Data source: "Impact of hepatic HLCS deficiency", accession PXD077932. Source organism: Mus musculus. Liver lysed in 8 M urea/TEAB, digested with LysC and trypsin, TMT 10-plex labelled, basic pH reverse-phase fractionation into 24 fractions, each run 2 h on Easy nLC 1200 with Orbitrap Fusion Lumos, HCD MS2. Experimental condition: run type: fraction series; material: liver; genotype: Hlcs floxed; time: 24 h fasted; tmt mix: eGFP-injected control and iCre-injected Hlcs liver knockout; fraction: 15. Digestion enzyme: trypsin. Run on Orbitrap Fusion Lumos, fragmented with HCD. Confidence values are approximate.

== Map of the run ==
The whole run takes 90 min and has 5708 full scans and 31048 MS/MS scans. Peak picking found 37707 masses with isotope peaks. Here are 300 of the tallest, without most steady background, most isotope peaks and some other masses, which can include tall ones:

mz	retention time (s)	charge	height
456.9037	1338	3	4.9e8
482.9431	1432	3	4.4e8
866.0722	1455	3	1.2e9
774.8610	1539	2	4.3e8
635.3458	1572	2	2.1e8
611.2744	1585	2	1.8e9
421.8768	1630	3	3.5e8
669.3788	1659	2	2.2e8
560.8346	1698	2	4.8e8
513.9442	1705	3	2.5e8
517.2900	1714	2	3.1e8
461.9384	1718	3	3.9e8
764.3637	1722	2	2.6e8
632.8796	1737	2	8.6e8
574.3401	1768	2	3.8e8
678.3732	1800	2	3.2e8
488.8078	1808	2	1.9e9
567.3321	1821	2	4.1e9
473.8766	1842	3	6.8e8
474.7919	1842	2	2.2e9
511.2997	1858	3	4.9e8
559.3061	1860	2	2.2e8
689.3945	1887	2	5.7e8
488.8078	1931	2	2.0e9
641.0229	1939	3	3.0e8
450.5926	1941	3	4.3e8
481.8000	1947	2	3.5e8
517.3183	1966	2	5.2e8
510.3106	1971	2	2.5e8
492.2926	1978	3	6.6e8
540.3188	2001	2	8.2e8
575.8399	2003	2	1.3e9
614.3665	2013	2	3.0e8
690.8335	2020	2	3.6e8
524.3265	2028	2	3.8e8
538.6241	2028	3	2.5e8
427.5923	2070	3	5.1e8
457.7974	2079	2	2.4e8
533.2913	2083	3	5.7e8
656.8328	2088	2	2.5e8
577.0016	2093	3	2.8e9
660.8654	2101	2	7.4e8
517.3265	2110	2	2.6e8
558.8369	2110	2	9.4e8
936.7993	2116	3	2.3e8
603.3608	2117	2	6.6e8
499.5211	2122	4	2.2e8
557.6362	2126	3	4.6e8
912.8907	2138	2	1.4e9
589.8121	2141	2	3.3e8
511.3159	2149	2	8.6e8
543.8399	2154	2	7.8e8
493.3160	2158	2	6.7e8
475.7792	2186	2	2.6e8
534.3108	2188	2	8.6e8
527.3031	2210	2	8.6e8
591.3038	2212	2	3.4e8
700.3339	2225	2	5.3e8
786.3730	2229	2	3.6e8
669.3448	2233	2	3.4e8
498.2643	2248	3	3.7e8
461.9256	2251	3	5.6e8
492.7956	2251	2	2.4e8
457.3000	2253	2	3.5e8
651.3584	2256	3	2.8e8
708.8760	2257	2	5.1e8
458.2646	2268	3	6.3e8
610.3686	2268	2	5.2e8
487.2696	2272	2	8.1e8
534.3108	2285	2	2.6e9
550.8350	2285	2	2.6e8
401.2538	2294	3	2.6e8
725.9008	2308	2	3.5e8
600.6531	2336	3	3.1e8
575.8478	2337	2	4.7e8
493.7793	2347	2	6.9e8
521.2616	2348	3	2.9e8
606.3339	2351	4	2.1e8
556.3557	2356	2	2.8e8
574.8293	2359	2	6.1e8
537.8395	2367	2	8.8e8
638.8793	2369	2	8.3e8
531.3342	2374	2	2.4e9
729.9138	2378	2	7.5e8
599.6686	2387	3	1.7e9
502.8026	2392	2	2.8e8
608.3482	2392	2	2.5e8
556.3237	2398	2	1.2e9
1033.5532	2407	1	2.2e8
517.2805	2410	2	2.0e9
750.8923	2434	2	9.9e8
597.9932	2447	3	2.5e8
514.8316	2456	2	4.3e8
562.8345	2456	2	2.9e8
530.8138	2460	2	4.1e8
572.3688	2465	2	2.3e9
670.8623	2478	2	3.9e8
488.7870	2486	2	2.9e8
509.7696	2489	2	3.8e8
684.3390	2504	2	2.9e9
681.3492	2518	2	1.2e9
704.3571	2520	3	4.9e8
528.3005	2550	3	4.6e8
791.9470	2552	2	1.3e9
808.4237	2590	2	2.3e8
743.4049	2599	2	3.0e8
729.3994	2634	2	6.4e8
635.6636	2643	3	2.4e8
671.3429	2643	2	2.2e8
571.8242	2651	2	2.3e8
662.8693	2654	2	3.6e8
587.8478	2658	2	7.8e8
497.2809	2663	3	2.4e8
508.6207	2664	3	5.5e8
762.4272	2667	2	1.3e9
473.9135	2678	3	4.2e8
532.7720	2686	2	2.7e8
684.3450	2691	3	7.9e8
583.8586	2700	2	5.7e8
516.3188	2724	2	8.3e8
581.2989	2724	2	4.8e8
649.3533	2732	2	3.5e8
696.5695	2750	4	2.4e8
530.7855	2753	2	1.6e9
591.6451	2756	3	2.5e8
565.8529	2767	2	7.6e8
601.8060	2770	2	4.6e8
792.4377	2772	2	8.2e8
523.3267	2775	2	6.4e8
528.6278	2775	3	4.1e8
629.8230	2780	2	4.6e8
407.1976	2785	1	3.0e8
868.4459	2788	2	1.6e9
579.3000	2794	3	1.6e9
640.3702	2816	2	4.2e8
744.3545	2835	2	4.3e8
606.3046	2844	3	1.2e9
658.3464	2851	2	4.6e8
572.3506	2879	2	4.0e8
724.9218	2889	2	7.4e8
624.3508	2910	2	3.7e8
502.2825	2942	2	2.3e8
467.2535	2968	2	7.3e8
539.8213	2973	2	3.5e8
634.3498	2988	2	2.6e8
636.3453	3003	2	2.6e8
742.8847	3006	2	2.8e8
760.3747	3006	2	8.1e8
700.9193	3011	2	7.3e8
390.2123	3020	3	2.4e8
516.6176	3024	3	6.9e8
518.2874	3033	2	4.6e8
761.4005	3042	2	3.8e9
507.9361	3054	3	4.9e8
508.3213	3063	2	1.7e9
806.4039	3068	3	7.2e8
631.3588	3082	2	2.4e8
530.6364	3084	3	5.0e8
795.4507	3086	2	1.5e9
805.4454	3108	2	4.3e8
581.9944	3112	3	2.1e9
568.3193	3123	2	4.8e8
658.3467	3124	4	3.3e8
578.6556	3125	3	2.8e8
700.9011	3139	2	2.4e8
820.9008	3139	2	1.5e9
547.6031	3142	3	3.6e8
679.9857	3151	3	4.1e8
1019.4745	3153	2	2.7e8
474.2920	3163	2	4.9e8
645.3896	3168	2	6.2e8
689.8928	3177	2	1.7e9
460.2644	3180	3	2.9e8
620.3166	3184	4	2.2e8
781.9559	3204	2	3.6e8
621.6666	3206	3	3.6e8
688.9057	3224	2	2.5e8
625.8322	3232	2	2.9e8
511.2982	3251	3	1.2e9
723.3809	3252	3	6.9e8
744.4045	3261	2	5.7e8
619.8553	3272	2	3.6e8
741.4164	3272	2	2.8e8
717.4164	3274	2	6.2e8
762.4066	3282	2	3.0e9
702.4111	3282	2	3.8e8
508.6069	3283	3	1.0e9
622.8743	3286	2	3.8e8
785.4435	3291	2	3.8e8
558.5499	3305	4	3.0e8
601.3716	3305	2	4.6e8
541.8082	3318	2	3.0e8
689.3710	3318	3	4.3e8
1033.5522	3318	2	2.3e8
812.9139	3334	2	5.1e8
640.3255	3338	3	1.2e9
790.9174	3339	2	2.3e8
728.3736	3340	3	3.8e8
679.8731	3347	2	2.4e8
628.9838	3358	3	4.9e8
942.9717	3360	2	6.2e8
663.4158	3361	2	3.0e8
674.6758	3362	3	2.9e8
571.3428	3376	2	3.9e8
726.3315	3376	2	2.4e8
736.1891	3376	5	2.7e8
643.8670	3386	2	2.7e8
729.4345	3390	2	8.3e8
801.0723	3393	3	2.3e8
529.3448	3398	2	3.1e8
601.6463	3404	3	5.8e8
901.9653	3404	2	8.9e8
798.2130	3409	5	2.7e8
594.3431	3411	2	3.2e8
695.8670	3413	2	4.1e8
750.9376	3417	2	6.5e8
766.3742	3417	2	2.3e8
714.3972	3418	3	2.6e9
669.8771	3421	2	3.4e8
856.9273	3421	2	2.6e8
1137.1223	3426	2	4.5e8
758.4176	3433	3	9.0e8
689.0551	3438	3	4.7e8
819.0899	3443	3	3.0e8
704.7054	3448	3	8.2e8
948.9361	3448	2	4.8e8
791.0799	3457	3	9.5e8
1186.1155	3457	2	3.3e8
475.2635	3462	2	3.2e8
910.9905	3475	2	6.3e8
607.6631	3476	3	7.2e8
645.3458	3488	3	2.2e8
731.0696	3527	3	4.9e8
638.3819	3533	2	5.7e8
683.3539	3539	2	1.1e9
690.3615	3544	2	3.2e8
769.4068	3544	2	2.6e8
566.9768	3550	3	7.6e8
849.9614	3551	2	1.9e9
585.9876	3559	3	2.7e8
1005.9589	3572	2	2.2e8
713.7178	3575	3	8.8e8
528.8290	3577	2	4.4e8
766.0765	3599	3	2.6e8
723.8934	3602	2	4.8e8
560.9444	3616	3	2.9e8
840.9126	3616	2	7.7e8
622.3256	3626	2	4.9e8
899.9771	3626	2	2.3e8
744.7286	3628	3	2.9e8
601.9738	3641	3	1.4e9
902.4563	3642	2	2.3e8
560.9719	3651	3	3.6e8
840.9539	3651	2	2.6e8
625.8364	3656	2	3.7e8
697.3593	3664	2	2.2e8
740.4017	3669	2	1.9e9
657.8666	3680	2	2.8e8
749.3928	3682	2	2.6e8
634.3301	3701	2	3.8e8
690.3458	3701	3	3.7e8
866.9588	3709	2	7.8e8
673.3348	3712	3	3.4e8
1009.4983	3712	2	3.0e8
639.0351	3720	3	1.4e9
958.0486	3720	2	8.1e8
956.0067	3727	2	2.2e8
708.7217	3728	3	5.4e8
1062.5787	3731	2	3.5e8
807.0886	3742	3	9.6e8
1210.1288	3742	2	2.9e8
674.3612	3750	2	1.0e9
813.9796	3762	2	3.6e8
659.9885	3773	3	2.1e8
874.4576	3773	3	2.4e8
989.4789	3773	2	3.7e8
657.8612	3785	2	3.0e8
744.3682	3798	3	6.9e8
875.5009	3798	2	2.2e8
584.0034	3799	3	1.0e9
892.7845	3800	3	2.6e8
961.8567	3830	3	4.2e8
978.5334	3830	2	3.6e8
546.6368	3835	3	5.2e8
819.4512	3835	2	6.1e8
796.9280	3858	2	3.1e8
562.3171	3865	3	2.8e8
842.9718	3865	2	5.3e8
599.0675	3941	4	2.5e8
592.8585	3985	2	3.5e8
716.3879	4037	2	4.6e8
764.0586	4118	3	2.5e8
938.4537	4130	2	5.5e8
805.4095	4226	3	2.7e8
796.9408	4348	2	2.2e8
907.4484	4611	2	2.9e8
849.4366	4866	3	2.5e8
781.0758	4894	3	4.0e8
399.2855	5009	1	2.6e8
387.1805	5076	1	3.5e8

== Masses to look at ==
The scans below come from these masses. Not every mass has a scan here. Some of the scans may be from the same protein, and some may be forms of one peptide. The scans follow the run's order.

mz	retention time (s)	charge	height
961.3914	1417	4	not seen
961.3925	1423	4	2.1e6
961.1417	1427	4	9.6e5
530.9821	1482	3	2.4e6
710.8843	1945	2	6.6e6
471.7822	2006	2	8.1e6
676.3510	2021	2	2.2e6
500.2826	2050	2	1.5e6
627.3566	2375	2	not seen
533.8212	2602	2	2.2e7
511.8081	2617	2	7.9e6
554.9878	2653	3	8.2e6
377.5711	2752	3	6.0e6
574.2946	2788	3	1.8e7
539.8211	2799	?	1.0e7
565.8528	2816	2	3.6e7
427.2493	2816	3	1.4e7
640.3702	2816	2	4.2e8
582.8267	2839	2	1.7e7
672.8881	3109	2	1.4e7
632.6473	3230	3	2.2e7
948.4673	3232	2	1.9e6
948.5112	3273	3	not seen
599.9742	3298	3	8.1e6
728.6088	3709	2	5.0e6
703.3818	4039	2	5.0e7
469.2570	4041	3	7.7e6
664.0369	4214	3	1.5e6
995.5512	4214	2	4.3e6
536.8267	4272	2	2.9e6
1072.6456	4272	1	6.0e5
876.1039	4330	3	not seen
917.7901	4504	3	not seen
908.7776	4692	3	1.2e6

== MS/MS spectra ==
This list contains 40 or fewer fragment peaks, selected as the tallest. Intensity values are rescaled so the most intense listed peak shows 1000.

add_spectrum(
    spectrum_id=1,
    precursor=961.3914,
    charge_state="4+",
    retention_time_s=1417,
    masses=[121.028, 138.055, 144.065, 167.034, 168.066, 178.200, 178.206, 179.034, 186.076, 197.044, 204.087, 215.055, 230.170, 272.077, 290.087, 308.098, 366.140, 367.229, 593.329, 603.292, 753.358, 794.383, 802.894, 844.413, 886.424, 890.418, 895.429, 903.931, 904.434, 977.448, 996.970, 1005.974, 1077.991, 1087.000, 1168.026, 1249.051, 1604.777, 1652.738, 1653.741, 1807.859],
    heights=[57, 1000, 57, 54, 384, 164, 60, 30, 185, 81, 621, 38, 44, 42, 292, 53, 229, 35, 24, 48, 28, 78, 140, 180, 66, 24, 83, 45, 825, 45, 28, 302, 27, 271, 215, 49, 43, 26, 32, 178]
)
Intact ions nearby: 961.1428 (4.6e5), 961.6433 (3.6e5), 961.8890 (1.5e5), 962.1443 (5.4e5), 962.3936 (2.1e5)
Leading candidate: [TMT6plex]-HN[Glycan:HexNAc4Hex5NeuGc2]FSHC[Carbamidomethyl]C[Carbamidomethyl]GK[TMT6plex] isolated at M+1
Confidence: probable
Could also be: none found
Protein: Afamin (Afm, O89020)
Peak identities: {"138.055": "HexNAc fragment", "144.065": "HexNAc fragment", "168.066": "HexNAc-2H2O", "186.076": "HexNAc-H2O", "204.087": "HexNAc", "230.170": "whole tag", "290.087": "NeuGc-H2O", "308.098": "NeuGc", "366.140": "HexHexNAc", "367.229": "b1", "593.329": "y3", "603.292": "Y1^3+", "753.358": "y4", "802.894": "Y0^2+", "890.418": "y5", "904.434": "Y1^2+", "977.448": "y6", "1005.974": "Y2^2+", "1087.000": "Y3^2+", "1168.026": "Y4^2+", "1249.051": "Y5^2+", "1604.777": "Y0", "1807.859": "Y1"}

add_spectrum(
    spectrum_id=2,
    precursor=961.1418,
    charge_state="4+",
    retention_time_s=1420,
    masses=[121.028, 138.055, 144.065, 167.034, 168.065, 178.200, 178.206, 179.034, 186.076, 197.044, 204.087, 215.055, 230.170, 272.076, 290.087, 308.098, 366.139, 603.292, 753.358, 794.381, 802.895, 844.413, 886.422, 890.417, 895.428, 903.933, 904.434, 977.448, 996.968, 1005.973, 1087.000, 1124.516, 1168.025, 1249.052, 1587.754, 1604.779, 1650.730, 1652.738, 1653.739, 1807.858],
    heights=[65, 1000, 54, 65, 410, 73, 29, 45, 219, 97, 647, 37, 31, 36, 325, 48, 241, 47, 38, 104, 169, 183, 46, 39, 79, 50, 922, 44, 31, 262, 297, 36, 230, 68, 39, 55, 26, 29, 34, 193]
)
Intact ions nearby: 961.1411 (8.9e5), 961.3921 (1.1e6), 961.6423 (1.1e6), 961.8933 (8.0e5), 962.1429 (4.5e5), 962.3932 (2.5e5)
Leading candidate: [TMT6plex]-HN[Glycan:HexNAc4Hex5NeuGc2]FSHC[Carbamidomethyl]C[Carbamidomethyl]GK[TMT6plex]
Confidence: probable
Could also be: none found
Protein: Afamin (Afm, O89020)
Peak identities: {"138.055": "HexNAc fragment", "144.065": "HexNAc fragment", "168.065": "HexNAc-2H2O", "186.076": "HexNAc-H2O", "204.087": "HexNAc", "230.170": "whole tag", "290.087": "NeuGc-H2O", "308.098": "NeuGc", "366.139": "HexHexNAc", "603.292": "Y1^3+", "753.358": "y4", "802.895": "Y0^2+", "890.417": "y5", "904.434": "Y1^2+", "977.448": "y6", "1005.973": "Y2^2+", "1087.000": "Y3^2+", "1124.516": "y7", "1168.025": "Y4^2+", "1249.052": "Y5^2+", "1604.779": "Y0", "1807.858": "Y1"}

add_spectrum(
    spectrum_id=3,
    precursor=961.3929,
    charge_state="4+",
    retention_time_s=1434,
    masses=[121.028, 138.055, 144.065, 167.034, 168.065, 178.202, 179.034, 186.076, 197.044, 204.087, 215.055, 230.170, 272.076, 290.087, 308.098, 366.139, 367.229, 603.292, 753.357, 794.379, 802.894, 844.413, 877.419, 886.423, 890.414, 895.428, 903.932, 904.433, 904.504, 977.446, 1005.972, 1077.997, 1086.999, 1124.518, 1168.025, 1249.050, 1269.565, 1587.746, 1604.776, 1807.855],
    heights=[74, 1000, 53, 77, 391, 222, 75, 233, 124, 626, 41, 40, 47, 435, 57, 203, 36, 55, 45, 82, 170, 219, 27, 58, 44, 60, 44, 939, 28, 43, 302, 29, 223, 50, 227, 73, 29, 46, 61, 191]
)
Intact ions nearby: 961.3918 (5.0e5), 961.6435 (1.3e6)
Leading candidate: [TMT6plex]-HN[Glycan:HexNAc4Hex5NeuGc2]FSHC[Carbamidomethyl]C[Carbamidomethyl]GK[TMT6plex] isolated at M+1
Confidence: probable
Could also be: none found
Protein: Afamin (Afm, O89020)
Peak identities: {"138.055": "HexNAc fragment", "144.065": "HexNAc fragment", "168.065": "HexNAc-2H2O", "186.076": "HexNAc-H2O", "204.087": "HexNAc", "230.170": "whole tag", "290.087": "NeuGc-H2O", "308.098": "NeuGc", "366.139": "HexHexNAc", "367.229": "b1", "603.292": "Y1^3+", "753.357": "y4", "802.894": "Y0^2+", "890.414": "y5", "904.433": "Y1^2+", "977.446": "y6", "1005.972": "Y2^2+", "1086.999": "Y3^2+", "1124.518": "y7", "1168.025": "Y4^2+", "1249.050": "Y5^2+", "1604.776": "Y0", "1807.855": "Y1"}

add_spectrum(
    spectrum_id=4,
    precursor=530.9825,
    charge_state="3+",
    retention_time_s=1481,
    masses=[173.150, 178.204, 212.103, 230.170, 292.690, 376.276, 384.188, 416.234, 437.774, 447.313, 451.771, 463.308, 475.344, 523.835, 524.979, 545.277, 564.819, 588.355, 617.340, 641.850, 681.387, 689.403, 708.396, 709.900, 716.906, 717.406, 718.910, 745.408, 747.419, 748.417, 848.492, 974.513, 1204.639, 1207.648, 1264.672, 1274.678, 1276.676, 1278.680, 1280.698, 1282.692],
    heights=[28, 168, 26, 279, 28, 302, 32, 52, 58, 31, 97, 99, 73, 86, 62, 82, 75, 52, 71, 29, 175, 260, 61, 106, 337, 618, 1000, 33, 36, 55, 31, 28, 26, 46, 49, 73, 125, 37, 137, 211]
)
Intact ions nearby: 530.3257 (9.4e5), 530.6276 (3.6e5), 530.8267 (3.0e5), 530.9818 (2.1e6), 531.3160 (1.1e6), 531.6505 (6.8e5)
Leading candidate: [TMT6plex]-GEEK[TMT6plex]PESK[TMT6plex]
Confidence: secure
Could also be: none found
Protein: Protein CASC3 (Casc3, Q8K3W3)
Peak identities: {"230.170": "whole tag", "376.276": "y1", "416.234": "b2", "451.771": "b4^2+", "463.308": "y2", "523.835": "y5^2+", "524.979": "parent-H2O^3+", "545.277": "b3", "564.819": "b6^2+", "588.355": "y6^2+", "689.403": "y4"}

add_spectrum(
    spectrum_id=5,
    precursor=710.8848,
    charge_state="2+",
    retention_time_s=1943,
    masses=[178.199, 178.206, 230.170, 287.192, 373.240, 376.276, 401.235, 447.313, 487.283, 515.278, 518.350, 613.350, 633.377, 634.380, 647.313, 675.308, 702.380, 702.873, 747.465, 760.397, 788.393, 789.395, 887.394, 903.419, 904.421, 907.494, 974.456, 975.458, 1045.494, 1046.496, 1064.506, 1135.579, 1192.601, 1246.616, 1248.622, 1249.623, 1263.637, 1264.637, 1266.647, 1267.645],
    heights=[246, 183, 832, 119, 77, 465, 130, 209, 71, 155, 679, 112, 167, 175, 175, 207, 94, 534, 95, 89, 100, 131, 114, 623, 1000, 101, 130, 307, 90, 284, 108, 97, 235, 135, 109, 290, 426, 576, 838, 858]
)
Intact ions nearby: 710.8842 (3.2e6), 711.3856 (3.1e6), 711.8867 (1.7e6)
Leading candidate: [TMT6plex]-GNNC[Carbamidomethyl]LDAAK[TMT6plex]
Confidence: secure
Could also be: none found
Protein: GDNF family receptor alpha-1 (Gfra1, P97785)
Peak identities: {"230.170": "whole tag", "287.192": "b1", "373.240": "a2", "376.276": "y1", "401.235": "b2", "447.313": "y2", "487.283": "a3", "515.278": "b3", "518.350": "y3", "633.377": "y4", "647.313": "a4", "675.308": "b4", "760.397": "a5", "788.393": "b5", "903.419": "b6", "974.456": "b7", "1045.494": "b8"}

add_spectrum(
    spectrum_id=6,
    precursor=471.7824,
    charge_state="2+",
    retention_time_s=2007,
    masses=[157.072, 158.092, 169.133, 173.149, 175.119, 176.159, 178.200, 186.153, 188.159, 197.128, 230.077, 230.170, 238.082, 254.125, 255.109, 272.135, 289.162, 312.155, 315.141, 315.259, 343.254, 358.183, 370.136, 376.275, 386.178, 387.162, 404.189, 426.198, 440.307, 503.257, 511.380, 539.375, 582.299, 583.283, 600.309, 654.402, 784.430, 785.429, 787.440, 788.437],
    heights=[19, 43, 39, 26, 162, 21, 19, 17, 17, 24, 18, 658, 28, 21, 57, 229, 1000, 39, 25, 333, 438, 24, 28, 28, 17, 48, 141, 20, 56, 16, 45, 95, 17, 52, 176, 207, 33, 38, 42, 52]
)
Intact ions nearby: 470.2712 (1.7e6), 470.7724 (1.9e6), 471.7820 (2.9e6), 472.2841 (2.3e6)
Leading candidate: [TMT6plex]-LPVGGDR
Confidence: probable
Could also be: none found
Protein: Synaptotagmin-like protein 4 (Sytl4, Q9R0Q1)
Peak identities: {"158.092": "y1-NH3", "169.133": "int(PV-CO)", "175.119": "y1", "197.128": "int(PV)", "230.077": "int(GGD)", "230.170": "whole tag", "272.135": "y2-H2O", "315.259": "a1", "343.254": "b1", "386.178": "y4-H2O", "387.162": "y4-NH3", "404.189": "y4", "426.198": "int(PVGGD)", "440.307": "b2", "503.257": "y5", "511.380": "a3", "539.375": "b3", "582.299": "y6-H2O", "583.283": "y6-NH3", "600.309": "y6"}

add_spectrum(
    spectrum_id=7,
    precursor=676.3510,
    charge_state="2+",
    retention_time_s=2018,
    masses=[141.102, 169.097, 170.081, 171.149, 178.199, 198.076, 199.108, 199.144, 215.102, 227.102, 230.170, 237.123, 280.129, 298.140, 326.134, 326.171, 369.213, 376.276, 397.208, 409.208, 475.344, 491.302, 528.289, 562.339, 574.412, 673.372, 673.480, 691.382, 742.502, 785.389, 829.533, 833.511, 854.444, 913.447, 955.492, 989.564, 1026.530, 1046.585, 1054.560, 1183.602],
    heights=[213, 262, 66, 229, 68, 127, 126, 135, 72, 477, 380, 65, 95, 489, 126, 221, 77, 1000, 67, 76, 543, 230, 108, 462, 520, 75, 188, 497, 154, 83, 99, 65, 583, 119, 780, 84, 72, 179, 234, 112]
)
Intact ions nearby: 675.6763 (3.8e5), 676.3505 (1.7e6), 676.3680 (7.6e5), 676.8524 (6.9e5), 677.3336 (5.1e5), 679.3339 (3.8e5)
Leading candidate: APEVTYEADK[TMT6plex]
Confidence: secure
Could also be: none found
Protein: Large ribosomal subunit protein mL38 (Mrpl38, Q8K2M0)
Peak identities: {"141.102": "a2", "169.097": "b2", "199.108": "int(PE-CO)", "227.102": "int(PE)", "230.170": "whole tag", "280.129": "b3-H2O", "298.140": "b3", "326.171": "int(PEV)", "369.213": "a4", "376.276": "y1", "397.208": "b4", "491.302": "y2", "562.339": "y3", "673.372": "y4-H2O", "691.382": "y4", "854.444": "y5", "955.492": "y6", "1054.560": "y7", "1183.602": "y8"}

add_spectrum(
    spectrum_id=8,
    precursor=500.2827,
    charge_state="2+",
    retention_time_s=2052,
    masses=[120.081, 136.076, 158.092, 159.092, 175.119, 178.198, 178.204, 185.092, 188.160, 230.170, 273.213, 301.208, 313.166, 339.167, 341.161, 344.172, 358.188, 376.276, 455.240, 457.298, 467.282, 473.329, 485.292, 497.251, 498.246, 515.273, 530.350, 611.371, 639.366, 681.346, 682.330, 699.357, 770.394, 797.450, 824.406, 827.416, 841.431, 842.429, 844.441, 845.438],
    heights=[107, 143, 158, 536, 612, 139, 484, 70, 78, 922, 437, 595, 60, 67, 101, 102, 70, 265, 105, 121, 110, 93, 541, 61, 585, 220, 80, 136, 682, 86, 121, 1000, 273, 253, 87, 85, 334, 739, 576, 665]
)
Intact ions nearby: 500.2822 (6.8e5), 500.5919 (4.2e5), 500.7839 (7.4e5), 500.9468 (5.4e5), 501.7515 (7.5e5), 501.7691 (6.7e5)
Leading candidate: [TMT6plex]-APSPGWR
Confidence: probable
Could also be: none found
Protein: Acyl-coenzyme A thioesterase MBLAC2 (Mblac2, Q8BL86)
Peak identities: {"158.092": "y1-NH3", "159.092": "immonium W", "175.119": "y1", "185.092": "int(PS)", "230.170": "whole tag", "273.213": "a1", "301.208": "b1", "339.167": "int(PSPG)", "341.161": "int(PGW)", "344.172": "y2-NH3", "457.298": "a3", "467.282": "b3-H2O", "485.292": "b3", "498.246": "y4-NH3", "515.273": "y4", "611.371": "a5", "639.366": "b5", "681.346": "y6-H2O", "682.330": "y6-NH3", "699.357": "y6"}

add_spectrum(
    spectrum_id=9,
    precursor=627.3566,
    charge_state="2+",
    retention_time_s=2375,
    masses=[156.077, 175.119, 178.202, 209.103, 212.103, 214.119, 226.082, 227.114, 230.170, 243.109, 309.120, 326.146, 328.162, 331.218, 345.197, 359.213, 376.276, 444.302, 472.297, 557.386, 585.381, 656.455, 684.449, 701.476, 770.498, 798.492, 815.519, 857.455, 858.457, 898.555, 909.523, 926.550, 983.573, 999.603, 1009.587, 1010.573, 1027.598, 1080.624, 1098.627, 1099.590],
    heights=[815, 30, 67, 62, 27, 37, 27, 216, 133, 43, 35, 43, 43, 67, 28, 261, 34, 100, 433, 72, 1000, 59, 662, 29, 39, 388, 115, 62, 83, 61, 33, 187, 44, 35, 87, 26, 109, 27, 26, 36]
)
Leading candidate: [TMT6plex]-EILVNQTAH
Confidence: secure
Could also be: none found
Protein: SEC24 homolog D, COPII coat complex component (Sec24d, Q6NXL1)
Peak identities: {"156.077": "y1", "209.103": "y2-H2O", "214.119": "int(VN)", "227.114": "y2", "230.170": "whole tag", "243.109": "int(NQ)", "328.162": "y3", "331.218": "a1", "359.213": "b1", "444.302": "a2", "472.297": "b2", "557.386": "a3", "585.381": "b3", "656.455": "a4", "684.449": "b4", "770.498": "a5", "798.492": "b5", "898.555": "a6", "909.523": "b6-NH3", "926.550": "b6", "999.603": "a7", "1009.587": "b7-H2O", "1010.573": "b7-NH3", "1027.598": "b7", "1080.624": "b8-H2O", "1098.627": "b8"}

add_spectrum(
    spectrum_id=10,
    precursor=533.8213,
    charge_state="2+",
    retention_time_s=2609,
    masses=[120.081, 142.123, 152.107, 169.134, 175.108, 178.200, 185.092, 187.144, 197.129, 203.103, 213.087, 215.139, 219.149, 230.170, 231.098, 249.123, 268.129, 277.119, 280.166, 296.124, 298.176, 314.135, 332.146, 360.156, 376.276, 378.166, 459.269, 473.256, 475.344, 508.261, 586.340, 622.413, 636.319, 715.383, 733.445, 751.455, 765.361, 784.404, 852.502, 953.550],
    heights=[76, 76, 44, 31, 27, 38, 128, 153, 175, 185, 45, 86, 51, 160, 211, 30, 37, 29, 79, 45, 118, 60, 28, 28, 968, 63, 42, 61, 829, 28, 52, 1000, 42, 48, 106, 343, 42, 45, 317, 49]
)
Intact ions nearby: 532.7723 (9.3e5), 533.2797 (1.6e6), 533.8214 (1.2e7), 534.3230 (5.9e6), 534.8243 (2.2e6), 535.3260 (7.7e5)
Leading candidate: LTTEFVK[TMT6plex]
Confidence: secure
Could also be: none found
Protein: Mannosyl-oligosaccharide glucosidase (Mogs, Q80UM7)
Peak identities: {"120.081": "immonium F", "175.108": "int(TT-CO)", "185.092": "int(TT-H2O)", "187.144": "a2", "197.129": "b2-H2O", "203.103": "int(TT)", "213.087": "int(TE-H2O)", "215.139": "b2", "230.170": "whole tag", "231.098": "int(TE)", "249.123": "int(EF-CO)", "277.119": "int(EF)", "298.176": "b3-H2O", "314.135": "int(TTE-H2O)", "332.146": "int(TTE)", "360.156": "int(TEF-H2O)", "376.276": "y1", "378.166": "int(TEF)", "475.344": "y2", "622.413": "y3", "733.445": "y4-H2O", "751.455": "y4", "852.502": "y5", "953.550": "y6"}

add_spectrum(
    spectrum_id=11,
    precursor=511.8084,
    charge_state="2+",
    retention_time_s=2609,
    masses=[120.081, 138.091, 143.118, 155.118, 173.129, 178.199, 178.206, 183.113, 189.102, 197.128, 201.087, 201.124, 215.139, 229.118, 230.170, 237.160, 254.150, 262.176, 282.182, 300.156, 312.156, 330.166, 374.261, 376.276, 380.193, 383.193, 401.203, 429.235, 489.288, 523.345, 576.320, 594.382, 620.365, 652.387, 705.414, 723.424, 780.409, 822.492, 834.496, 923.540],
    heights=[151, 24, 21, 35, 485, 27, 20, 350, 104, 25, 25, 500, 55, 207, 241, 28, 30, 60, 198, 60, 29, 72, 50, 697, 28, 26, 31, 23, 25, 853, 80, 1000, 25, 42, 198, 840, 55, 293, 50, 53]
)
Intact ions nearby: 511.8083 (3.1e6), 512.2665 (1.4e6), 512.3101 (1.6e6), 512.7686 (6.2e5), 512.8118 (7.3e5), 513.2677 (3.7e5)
Leading candidate: AVTVEFK[TMT6plex]
Confidence: probable
Could also be: none found
Protein: SEC24 homolog D, COPII coat complex component (Sec24d, Q6NXL1)
Peak identities: {"120.081": "immonium F", "143.118": "a2", "230.170": "whole tag", "254.150": "b3-H2O", "312.156": "int(TVE-H2O)", "330.166": "int(TVE)", "376.276": "y1", "429.235": "int(VTVE)", "523.345": "y2", "652.387": "y3", "834.496": "y5-H2O"}

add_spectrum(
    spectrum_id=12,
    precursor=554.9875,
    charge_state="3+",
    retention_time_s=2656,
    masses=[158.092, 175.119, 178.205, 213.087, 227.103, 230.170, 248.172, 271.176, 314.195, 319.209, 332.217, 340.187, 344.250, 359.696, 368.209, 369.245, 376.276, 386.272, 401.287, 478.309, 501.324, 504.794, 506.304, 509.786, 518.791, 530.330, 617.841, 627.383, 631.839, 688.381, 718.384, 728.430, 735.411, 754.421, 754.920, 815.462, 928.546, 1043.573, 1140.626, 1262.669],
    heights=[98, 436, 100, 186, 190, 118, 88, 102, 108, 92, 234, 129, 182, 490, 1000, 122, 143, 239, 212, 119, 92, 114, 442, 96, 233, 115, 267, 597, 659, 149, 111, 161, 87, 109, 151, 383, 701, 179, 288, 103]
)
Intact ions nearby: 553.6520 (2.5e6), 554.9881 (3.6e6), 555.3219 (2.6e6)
Leading candidate: [TMT6plex]-RHPDLSTPELLR
Confidence: secure
Could also be: none found
Protein: Afamin (Afm, O89020)
Peak identities: {"158.092": "y1-NH3", "175.119": "y1", "213.087": "int(PD)", "227.103": "int(PE)", "230.170": "whole tag", "271.176": "y2-NH3", "314.195": "y5^2+", "340.187": "int(PEL)", "359.696": "b4-NH3^2+", "368.209": "b4^2+", "386.272": "b1", "401.287": "y3", "506.304": "b2-NH3", "509.786": "b7-H2O^2+", "518.791": "b7^2+", "530.330": "y4", "627.383": "y5", "631.839": "b9^2+", "688.381": "b10^2+", "718.384": "b4-NH3", "728.430": "y6", "735.411": "b4", "815.462": "y7", "928.546": "y8", "1043.573": "y9", "1140.626": "y10", "1262.669": "b9"}

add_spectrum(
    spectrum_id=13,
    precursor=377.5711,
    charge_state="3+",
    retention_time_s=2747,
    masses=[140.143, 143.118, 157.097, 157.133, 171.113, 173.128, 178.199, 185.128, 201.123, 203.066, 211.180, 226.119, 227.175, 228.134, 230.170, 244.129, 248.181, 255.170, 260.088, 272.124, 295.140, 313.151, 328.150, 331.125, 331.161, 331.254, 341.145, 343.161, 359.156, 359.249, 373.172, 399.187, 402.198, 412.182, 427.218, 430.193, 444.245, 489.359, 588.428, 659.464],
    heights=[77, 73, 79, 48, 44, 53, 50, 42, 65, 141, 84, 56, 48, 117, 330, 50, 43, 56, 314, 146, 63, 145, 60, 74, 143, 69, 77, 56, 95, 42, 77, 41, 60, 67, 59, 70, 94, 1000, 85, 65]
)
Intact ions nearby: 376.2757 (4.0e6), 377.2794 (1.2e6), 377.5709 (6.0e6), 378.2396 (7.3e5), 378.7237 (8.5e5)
Leading candidate: LSDGVAVLK[TMT6plex]
Confidence: secure
Could also be: none found
Protein: 60 kDa heat shock protein, mitochondrial (Hspd1, P63038)
Peak identities: {"173.128": "a2", "201.123": "b2", "228.134": "int(GVA)", "230.170": "whole tag", "260.088": "int(SDG)", "272.124": "int(DGV)", "343.161": "int(DGVA)", "359.156": "int(SDGV)", "359.249": "y1-NH3", "373.172": "b4", "489.359": "y2", "588.428": "y3", "659.464": "y4"}

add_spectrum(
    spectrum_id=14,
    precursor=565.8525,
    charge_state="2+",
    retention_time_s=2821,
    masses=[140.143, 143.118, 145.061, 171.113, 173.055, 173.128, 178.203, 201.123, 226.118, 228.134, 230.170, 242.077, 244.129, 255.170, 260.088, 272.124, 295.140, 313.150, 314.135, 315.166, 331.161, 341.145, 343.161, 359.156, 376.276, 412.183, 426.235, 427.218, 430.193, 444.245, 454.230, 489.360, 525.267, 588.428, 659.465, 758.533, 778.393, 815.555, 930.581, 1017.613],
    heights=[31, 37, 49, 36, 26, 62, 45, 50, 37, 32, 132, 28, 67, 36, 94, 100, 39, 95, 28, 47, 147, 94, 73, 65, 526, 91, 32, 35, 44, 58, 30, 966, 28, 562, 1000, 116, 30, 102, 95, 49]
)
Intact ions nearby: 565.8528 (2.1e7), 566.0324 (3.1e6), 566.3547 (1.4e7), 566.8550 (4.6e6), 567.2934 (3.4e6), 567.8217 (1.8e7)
Same neutral mass as scan 13, in a different charge state. Recurring here: scan 13's b2, y2, y3 and y4.
Leading candidate: LSDGVAVLK[TMT6plex]
Confidence: secure
Could also be: none found
Protein: 60 kDa heat shock protein, mitochondrial (Hspd1, P63038)
Peak identities: {"143.118": "int(VA-CO)", "145.061": "int(DG-CO)", "171.113": "int(VA)", "173.055": "int(DG)", "173.128": "a2", "201.123": "b2", "228.134": "int(GVA)", "230.170": "whole tag", "242.077": "int(SDG-H2O)", "260.088": "int(SDG)", "272.124": "int(DGV)", "343.161": "int(DGVA)", "359.156": "int(SDGV)", "376.276": "y1", "454.230": "b5-H2O", "489.360": "y2", "525.267": "b6-H2O", "588.428": "y3", "659.465": "y4", "758.533": "y5", "815.555": "y6", "930.581": "y7", "1017.613": "y8"}

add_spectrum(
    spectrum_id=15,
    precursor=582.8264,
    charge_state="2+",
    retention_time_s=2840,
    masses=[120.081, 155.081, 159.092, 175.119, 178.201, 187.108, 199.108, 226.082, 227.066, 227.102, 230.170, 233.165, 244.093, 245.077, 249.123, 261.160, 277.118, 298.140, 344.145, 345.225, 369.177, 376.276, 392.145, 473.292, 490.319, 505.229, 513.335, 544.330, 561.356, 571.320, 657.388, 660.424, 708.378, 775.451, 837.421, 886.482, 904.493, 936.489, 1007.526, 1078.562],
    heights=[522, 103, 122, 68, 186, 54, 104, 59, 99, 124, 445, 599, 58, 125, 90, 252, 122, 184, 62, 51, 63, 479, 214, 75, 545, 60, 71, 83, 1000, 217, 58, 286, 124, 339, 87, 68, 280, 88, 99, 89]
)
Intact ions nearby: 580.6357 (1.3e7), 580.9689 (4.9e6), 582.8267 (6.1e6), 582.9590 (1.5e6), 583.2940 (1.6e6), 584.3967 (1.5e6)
Leading candidate: LFEDVANK[TMT6plex]
Confidence: secure
Could also be: none found
Protein: Ubiquitin carboxyl-terminal hydrolase 47 (Usp47, Q8BY87)
Peak identities: {"120.081": "immonium F", "227.066": "int(ED-H2O)", "230.170": "whole tag", "233.165": "a2", "245.077": "int(ED)", "249.123": "int(FE-CO)", "261.160": "b2", "277.118": "int(FE)", "344.145": "int(EDV)", "376.276": "y1", "392.145": "int(FED)", "473.292": "y2-NH3", "490.319": "y2", "505.229": "b4", "544.330": "y3-NH3", "561.356": "y3", "660.424": "y4", "775.451": "y5", "886.482": "y6-H2O", "904.493": "y6"}

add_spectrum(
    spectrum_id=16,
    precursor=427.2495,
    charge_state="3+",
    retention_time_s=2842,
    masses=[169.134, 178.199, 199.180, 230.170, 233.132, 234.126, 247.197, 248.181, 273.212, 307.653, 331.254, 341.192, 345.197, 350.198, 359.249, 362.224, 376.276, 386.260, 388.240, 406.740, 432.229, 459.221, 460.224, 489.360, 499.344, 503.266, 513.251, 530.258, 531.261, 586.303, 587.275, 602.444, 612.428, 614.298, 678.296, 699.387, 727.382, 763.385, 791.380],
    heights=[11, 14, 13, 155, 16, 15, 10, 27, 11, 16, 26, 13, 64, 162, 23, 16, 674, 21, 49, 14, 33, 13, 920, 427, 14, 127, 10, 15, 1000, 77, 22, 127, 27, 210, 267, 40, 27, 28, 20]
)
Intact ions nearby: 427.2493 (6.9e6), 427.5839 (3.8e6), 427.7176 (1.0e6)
Leading candidate: [TMT6plex]-DDAM[Oxidation]LLK[TMT6plex]
Confidence: secure
Could also be: none found
Protein: 60 kDa heat shock protein, mitochondrial (Hspd1, P63038) (or a close relative)
Peak identities: {"230.170": "whole tag", "345.197": "b1", "359.249": "y1-NH3", "376.276": "y1", "432.229": "a2", "460.224": "b2", "489.360": "y2", "503.266": "a3", "513.251": "b3-H2O", "531.261": "b3", "602.444": "y3", "614.298": "b4-CH4SO", "678.296": "b4", "727.382": "b5-CH4SO", "763.385": "a5", "791.380": "b5"}

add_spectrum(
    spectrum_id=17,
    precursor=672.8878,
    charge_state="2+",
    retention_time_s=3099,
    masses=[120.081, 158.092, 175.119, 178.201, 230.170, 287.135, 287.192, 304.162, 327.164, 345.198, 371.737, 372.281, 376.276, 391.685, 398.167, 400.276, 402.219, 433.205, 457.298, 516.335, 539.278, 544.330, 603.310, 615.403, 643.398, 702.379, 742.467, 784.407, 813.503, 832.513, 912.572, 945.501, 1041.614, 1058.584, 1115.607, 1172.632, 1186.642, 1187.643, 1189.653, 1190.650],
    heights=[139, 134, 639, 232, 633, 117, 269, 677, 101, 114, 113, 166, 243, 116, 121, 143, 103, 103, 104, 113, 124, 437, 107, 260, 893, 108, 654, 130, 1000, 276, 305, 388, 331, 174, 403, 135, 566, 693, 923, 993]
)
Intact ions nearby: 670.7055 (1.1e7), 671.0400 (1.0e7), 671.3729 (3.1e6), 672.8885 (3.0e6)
Leading candidate: [TMT6plex]-GLGSVVAVEER
Confidence: secure
Could also be: none found
Protein: Epididymis-specific alpha-mannosidase (Man2b2, O54782)
Peak identities: {"158.092": "y1-NH3", "175.119": "y1", "230.170": "whole tag", "287.135": "y2-NH3", "287.192": "b1", "304.162": "y2", "372.281": "a2", "400.276": "b2", "433.205": "y3", "457.298": "b3", "516.335": "a4", "544.330": "b4", "603.310": "y5", "615.403": "a5", "643.398": "b5", "702.379": "y6", "742.467": "b6", "813.503": "b7", "912.572": "b8", "945.501": "y9", "1041.614": "b9", "1058.584": "y10"}

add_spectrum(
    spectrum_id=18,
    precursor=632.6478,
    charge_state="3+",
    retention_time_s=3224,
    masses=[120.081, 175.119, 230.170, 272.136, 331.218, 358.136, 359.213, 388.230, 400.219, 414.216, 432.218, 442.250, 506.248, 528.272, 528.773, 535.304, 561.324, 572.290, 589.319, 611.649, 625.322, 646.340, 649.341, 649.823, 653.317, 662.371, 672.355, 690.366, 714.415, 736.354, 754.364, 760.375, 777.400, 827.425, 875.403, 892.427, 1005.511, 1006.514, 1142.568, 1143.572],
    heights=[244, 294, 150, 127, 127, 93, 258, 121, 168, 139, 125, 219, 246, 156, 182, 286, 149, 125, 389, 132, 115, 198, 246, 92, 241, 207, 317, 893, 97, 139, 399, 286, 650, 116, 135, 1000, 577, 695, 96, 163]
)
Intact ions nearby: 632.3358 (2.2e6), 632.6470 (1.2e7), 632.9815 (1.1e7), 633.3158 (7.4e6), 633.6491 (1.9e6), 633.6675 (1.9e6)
Leading candidate: [TMT6plex]-EM[Oxidation]FTHLDQNFVNR
Confidence: secure
Could also be: none found
Protein: Cytochrome P450 2J5 (Cyp2j5, O54749)
Peak identities: {"120.081": "immonium F", "175.119": "y1", "230.170": "whole tag", "272.136": "y2-NH3", "331.218": "a1", "358.136": "int(DQN)", "359.213": "b1", "388.230": "y3", "442.250": "b2-CH4SO", "506.248": "b2", "535.304": "y4", "589.319": "b3-CH4SO", "625.322": "a3", "649.341": "y5", "653.317": "b3", "690.366": "b4-CH4SO", "736.354": "b4-H2O", "754.364": "b4", "760.375": "y6-NH3", "777.400": "y6", "827.425": "b5-CH4SO", "875.403": "y7-NH3", "892.427": "y7", "1005.511": "y8", "1006.514": "y8 13C", "1142.568": "y9"}

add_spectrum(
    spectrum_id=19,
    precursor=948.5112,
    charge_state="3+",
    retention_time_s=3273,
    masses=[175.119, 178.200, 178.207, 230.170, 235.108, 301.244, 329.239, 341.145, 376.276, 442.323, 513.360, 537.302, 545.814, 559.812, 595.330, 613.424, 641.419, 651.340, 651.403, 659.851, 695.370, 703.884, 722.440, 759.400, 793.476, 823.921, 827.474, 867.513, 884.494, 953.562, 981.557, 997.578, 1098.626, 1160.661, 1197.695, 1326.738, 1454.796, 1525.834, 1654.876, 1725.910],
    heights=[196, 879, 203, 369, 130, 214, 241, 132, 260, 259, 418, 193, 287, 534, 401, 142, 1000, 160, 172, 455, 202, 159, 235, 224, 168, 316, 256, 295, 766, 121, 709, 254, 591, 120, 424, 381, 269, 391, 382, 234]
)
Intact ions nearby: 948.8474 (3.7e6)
Leading candidate: [TMT6plex]-VIAQPENHAEAQEVTIGPQSVAVAR
Confidence: secure
Could also be: none found
Protein: Nectin-2 (Nectin2, P32507)
Peak identities: {"175.119": "y1", "230.170": "whole tag", "301.244": "a1", "329.239": "b1", "341.145": "int(PEN)", "442.323": "b2", "513.360": "b3", "559.812": "b8^2+", "595.330": "b9^2+", "613.424": "a4", "641.419": "b4", "651.340": "b10-NH3^2+", "659.851": "b10^2+", "695.370": "b11^2+", "759.400": "b12^2+", "823.921": "b13^2+", "827.474": "y8", "867.513": "b6", "884.494": "y9", "953.562": "a7", "981.557": "b7", "997.578": "y10", "1098.626": "y11", "1197.695": "y12", "1326.738": "y13", "1454.796": "y14", "1525.834": "y15", "1654.876": "y16", "1725.910": "y17"}

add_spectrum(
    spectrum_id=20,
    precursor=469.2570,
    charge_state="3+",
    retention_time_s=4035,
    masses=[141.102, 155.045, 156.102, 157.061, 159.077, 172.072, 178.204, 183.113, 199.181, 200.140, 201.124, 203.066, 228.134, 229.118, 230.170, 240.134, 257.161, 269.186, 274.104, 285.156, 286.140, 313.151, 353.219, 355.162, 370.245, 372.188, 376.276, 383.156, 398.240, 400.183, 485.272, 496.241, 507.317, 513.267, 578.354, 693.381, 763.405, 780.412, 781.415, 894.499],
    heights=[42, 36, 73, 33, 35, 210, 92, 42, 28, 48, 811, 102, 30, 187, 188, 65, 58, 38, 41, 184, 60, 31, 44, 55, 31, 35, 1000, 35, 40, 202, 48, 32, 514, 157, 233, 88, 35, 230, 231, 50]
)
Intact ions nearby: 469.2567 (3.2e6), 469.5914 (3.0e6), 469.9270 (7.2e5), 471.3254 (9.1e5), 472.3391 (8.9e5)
Leading candidate: DIGNIISDAMK[TMT6plex]
Confidence: secure
Could also be: none found
Protein: 60 kDa heat shock protein, mitochondrial (Hspd1, P63038)
Peak identities: {"172.072": "int(GN)", "200.140": "int(NI-CO)", "201.124": "a2", "203.066": "int(SD)", "228.134": "int(NI)", "229.118": "b2", "230.170": "whole tag", "274.104": "int(SDA)", "285.156": "int(IGN)", "286.140": "b3", "372.188": "a4", "376.276": "y1", "383.156": "b4-NH3", "398.240": "int(IGNI)", "400.183": "b4", "485.272": "a5", "496.241": "b5-NH3", "507.317": "y2", "513.267": "b5", "578.354": "y3", "693.381": "y4", "780.412": "y5", "781.415": "y5 13C"}

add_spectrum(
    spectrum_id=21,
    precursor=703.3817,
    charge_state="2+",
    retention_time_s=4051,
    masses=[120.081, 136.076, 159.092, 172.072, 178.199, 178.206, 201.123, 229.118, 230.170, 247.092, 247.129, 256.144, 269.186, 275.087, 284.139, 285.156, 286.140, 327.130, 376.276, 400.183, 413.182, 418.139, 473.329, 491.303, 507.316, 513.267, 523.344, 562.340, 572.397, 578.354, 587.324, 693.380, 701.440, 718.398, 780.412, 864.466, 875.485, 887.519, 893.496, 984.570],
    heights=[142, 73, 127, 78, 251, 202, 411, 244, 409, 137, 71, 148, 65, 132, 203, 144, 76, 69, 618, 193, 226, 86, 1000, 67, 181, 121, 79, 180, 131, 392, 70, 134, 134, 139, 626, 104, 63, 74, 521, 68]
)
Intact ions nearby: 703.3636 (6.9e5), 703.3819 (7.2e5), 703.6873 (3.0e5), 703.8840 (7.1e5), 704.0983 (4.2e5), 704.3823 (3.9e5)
Same neutral mass as scan 20, in a different charge state and at about the same time. The peaks in common include that scan's b3, b4, b5, y1, y2, y3, y4 and y5.
Leading candidate: DIGNIISDAMK[TMT6plex]
Confidence: secure
Could also be: none found
Protein: 60 kDa heat shock protein, mitochondrial (Hspd1, P63038)
Peak identities: {"172.072": "int(GN)", "201.123": "a2", "229.118": "b2", "230.170": "whole tag", "285.156": "int(IGN)", "286.140": "b3", "376.276": "y1", "400.183": "b4", "507.316": "y2", "513.267": "b5", "578.354": "y3", "693.380": "y4", "780.412": "y5", "875.485": "y6-H2O", "893.496": "y6"}

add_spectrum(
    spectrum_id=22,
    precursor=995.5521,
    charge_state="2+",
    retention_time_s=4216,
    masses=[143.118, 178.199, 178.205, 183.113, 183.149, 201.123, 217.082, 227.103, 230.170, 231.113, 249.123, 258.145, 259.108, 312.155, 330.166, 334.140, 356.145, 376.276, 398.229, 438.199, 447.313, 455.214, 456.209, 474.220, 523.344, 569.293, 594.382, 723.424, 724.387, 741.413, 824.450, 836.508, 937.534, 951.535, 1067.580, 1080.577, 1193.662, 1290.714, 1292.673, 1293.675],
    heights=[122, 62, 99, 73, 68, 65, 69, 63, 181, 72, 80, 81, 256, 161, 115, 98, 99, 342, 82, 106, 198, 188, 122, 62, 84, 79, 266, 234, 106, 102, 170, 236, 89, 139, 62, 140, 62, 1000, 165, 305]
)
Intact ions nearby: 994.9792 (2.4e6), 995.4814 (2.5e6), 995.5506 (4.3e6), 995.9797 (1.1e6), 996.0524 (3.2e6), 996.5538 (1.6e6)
Leading candidate: LSEISGIPLEDIEFAK[TMT6plex]
Confidence: secure
Could also be: none found
Protein: Ubiquitin carboxyl-terminal hydrolase 47 (Usp47, Q8BY87)
Peak identities: {"183.113": "b2-H2O", "201.123": "b2", "217.082": "int(SE)", "230.170": "whole tag", "258.145": "int(ISG)", "312.155": "b3-H2O", "330.166": "b3", "376.276": "y1", "447.313": "y2", "455.214": "int(PLED)", "569.293": "b6-H2O", "594.382": "y3", "723.424": "y4", "836.508": "y5", "951.535": "y6", "1080.577": "y7", "1193.662": "y8", "1290.714": "y9"}

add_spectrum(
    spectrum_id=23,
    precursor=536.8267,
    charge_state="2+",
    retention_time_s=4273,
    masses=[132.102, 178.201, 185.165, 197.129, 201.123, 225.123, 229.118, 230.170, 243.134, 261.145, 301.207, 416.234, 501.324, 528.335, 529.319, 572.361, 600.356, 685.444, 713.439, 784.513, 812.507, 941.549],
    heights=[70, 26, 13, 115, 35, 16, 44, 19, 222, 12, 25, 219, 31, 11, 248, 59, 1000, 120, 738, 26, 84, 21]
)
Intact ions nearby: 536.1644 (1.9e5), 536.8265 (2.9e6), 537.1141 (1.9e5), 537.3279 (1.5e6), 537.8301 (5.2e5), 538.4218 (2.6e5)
Leading candidate: [TMT6plex]-ADIALVEL
Confidence: secure
Could also be: none found
Protein: Glutathione S-transferase A3 (Gsta3, P30115)
Peak identities: {"132.102": "y1", "201.123": "int(DI-CO)", "229.118": "int(DI)", "230.170": "whole tag", "243.134": "y2-H2O", "261.145": "y2", "301.207": "b1", "416.234": "b2", "501.324": "a3", "529.319": "b3", "572.361": "a4", "600.356": "b4", "685.444": "a5", "713.439": "b5", "784.513": "a6", "812.507": "b6", "941.549": "b7"}

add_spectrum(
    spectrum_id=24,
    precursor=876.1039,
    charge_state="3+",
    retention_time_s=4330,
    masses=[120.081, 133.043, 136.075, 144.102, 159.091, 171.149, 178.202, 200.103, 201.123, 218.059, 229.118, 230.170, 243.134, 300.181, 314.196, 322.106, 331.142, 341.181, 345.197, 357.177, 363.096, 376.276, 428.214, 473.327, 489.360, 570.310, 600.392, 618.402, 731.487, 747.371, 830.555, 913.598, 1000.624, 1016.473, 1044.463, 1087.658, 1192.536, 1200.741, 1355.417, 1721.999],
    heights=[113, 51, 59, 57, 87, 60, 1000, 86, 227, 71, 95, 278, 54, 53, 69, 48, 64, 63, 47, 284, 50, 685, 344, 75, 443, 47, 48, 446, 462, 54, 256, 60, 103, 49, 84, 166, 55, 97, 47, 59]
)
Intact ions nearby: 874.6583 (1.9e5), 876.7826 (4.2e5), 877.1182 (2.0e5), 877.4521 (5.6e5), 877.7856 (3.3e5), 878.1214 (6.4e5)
Leading candidate: DLQAIC[Carbamidomethyl]GLSC[Carbamidomethyl]DELSSM[Oxidation]VLELK[TMT6plex]
Confidence: probable
Could also be: none found
Protein: Thrombospondin-1 (Thbs1, P35441)
Peak identities: {"133.043": "immonium C(cam)", "200.103": "int(QA)", "201.123": "a2", "218.059": "int(C[Carbamidomethyl]G)", "229.118": "b2", "230.170": "whole tag", "243.134": "int(EL)", "322.106": "int(SSM[Oxidation])", "331.142": "int(IC[Carbamidomethyl]G)", "357.177": "b3", "363.096": "int(SC[Carbamidomethyl]D)", "376.276": "y1", "428.214": "b4", "489.360": "y2", "600.392": "y3-H2O", "618.402": "y3", "731.487": "y4", "830.555": "y5", "913.598": "y6-CH4SO", "1000.624": "y7-CH4SO", "1087.658": "y8-CH4SO", "1200.741": "y9-CH4SO"}

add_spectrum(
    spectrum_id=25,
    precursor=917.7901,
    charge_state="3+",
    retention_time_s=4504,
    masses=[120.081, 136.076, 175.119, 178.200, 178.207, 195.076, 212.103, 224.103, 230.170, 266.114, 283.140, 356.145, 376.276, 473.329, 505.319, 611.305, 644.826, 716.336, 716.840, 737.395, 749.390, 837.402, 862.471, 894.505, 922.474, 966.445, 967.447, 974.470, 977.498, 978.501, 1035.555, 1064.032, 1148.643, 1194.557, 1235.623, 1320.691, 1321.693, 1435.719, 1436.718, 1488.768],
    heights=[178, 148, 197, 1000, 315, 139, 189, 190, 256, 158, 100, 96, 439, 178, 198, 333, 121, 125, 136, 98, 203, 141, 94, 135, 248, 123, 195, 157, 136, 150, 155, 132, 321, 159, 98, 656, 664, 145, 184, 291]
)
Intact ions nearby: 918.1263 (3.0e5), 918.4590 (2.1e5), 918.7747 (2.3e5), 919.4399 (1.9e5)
Leading candidate: [TMT6plex]-M[Oxidation]SFPEELDMSTFIDIEDEK[TMT6plex] isolated at M+1
Confidence: probable
Could also be: none found
Protein: Ubiquitin carboxyl-terminal hydrolase 47 (Usp47, Q8BY87)
Peak identities: {"120.081": "immonium F", "230.170": "whole tag", "356.145": "int(PEE)", "376.276": "y1", "505.319": "y2", "611.305": "b3", "749.390": "y4", "837.402": "b5", "862.471": "y5", "966.445": "b6", "967.447": "b6 13C", "977.498": "y6", "978.501": "y6 13C", "1194.557": "b8", "1320.691": "y9-H2O", "1321.693": "y9-H2O 13C"}

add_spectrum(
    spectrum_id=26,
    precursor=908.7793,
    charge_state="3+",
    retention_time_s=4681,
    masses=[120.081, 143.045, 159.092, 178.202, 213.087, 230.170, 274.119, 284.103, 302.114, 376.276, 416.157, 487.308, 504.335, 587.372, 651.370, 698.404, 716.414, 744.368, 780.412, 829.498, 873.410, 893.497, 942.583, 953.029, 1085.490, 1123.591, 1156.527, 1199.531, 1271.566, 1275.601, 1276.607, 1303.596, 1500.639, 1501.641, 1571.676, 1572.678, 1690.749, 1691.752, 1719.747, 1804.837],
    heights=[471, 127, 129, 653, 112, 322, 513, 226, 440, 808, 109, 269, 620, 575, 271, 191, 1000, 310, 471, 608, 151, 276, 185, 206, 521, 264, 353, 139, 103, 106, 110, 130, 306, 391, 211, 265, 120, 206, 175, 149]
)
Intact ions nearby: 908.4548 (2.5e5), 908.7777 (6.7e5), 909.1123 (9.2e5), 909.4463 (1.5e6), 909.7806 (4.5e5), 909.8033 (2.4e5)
Leading candidate: DWNPDEPRDFIDAFLIEM[Oxidation]QK[TMT6plex]
Confidence: probable
Could also be: none found
Protein: Cytochrome P450 2J5 (Cyp2j5, O54749)
Peak identities: {"120.081": "immonium F", "159.092": "immonium W", "213.087": "int(PD)", "230.170": "whole tag", "274.119": "a2", "284.103": "b2-H2O", "302.114": "b2", "376.276": "y1", "416.157": "b3", "487.308": "y2-NH3", "504.335": "y2", "587.372": "y3-CH4SO", "651.370": "y3", "716.414": "y4-CH4SO", "744.368": "int(PRDFID)", "780.412": "y4", "829.498": "y5-CH4SO", "893.497": "y5", "942.583": "y6-CH4SO", "1500.639": "b12", "1501.641": "b12 13C", "1571.676": "b13", "1572.678": "b13 13C"}

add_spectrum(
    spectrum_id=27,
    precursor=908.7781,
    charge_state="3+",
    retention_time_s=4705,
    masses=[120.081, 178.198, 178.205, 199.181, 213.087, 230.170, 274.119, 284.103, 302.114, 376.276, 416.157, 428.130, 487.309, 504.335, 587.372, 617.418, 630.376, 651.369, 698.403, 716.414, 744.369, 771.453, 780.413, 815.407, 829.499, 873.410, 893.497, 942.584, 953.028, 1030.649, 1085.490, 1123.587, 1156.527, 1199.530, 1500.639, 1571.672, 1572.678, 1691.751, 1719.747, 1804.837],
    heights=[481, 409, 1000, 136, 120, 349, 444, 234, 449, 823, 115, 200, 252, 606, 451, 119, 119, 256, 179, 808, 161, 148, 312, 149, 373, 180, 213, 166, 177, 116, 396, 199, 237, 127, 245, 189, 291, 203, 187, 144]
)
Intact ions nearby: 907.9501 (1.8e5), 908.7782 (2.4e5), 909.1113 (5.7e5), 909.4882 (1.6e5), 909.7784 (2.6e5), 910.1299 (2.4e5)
The same precursor as scan 26 and at about the same time. Recurring here: scan 26's b3, b12, b13, y1, y2, y3, y4 and y5.
Leading candidate: DWNPDEPRDFIDAFLIEM[Oxidation]QK[TMT6plex]
Confidence: probable
Could also be: none found
Protein: Cytochrome P450 2J5 (Cyp2j5, O54749)
Peak identities: {"120.081": "immonium F", "230.170": "whole tag", "274.119": "a2", "284.103": "b2-H2O", "302.114": "b2", "376.276": "y1", "416.157": "b3", "487.309": "y2-NH3", "504.335": "y2", "587.372": "y3-CH4SO", "651.369": "y3", "716.414": "y4-CH4SO", "744.369": "int(PRDFID)", "780.413": "y4", "829.499": "y5-CH4SO", "893.497": "y5", "942.584": "y6-CH4SO", "1500.639": "b12", "1571.672": "b13", "1572.678": "b13 13C"}

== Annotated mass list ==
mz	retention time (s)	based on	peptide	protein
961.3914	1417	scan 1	[TMT6plex]-HN[Glycan:HexNAc4Hex5NeuGc2]FSHC[Carbamidomethyl]C[Carbamidomethyl]GK[TMT6plex] isolated at M+1	Afm
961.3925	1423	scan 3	[TMT6plex]-HN[Glycan:HexNAc4Hex5NeuGc2]FSHC[Carbamidomethyl]C[Carbamidomethyl]GK[TMT6plex] isolated at M+1	Afm
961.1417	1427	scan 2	[TMT6plex]-HN[Glycan:HexNAc4Hex5NeuGc2]FSHC[Carbamidomethyl]C[Carbamidomethyl]GK[TMT6plex]	Afm
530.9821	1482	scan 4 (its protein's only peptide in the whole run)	[TMT6plex]-GEEK[TMT6plex]PESK[TMT6plex]	Casc3 (rests on one peptide)
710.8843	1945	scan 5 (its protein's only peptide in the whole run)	[TMT6plex]-GNNC[Carbamidomethyl]LDAAK[TMT6plex]	Gfra1 (rests on one peptide)
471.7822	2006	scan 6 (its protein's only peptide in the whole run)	[TMT6plex]-LPVGGDR	Sytl4 (rests on one peptide)
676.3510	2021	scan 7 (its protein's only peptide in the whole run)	APEVTYEADK[TMT6plex]	Mrpl38 (rests on one peptide)
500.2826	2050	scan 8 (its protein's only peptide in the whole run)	[TMT6plex]-APSPGWR	Mblac2 (rests on one peptide)
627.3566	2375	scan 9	[TMT6plex]-EILVNQTAH	Sec24d
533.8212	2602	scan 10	LTTEFVK[TMT6plex]	Mogs
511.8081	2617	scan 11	AVTVEFK[TMT6plex]	Sec24d
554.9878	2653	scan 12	[TMT6plex]-RHPDLSTPELLR	Afm
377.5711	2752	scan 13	LSDGVAVLK[TMT6plex]	Hspd1
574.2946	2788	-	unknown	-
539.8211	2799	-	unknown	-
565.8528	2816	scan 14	LSDGVAVLK[TMT6plex]	Hspd1
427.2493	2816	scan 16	[TMT6plex]-DDAM[Oxidation]LLK[TMT6plex]	Hspd1 (or a close relative)
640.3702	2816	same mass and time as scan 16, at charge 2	[TMT6plex]-DDAM[Oxidation]LLK[TMT6plex]	Hspd1 (or a close relative)
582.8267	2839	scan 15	LFEDVANK[TMT6plex]	Usp47
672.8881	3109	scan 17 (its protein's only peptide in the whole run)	[TMT6plex]-GLGSVVAVEER	Man2b2 (rests on one peptide)
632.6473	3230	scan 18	[TMT6plex]-EM[Oxidation]FTHLDQNFVNR	Cyp2j5
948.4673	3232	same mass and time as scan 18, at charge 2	[TMT6plex]-EM[Oxidation]FTHLDQNFVNR	Cyp2j5
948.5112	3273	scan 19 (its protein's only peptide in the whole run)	[TMT6plex]-VIAQPENHAEAQEVTIGPQSVAVAR	Nectin2 (rests on one peptide)
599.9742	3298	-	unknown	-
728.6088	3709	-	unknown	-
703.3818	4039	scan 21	DIGNIISDAMK[TMT6plex]	Hspd1
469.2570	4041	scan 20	DIGNIISDAMK[TMT6plex]	Hspd1
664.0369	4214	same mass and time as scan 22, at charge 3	LSEISGIPLEDIEFAK[TMT6plex]	Usp47
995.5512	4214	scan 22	LSEISGIPLEDIEFAK[TMT6plex]	Usp47
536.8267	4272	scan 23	[TMT6plex]-ADIALVEL	Gsta3
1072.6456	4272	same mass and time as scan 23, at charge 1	[TMT6plex]-ADIALVEL	Gsta3
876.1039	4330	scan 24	DLQAIC[Carbamidomethyl]GLSC[Carbamidomethyl]DELSSM[Oxidation]VLELK[TMT6plex]	Thbs1
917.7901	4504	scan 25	[TMT6plex]-M[Oxidation]SFPEELDMSTFIDIEDEK[TMT6plex] isolated at M+1	Usp47
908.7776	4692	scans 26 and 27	DWNPDEPRDFIDAFLIEM[Oxidation]QK[TMT6plex]	Cyp2j5

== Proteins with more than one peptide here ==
- Scans 1, 2, 3 and 12: 2 peptides of Afamin (Afm, O89020). These scans cover residues 108-116 and 361-372 of its 608 residues.
- Scans 9 and 11: 2 peptides of SEC24 homolog D, COPII coat complex component (Sec24d, Q6NXL1). These scans cover residues 726-732 and 807-815 of its 1032 residues.
- Scans 13, 14, 16, 20 and 21: 3 peptides of 60 kDa heat shock protein, mitochondrial (Hspd1, P63038). These scans cover residues 181-191, 353-359 and 397-405 of its 573 residues. 1 of the peptides could also come from a close relative.
- Scans 15, 22 and 25: 3 peptides of Ubiquitin carboxyl-terminal hydrolase 47 (Usp47, Q8BY87). These scans cover residues 73-80, 409-427 and 1260-1275 of its 1376 residues.
- Scans 18, 26 and 27: 2 peptides of Cytochrome P450 2J5 (Cyp2j5, O54749). These scans cover residues 99-111 and 268-287 of its 501 residues.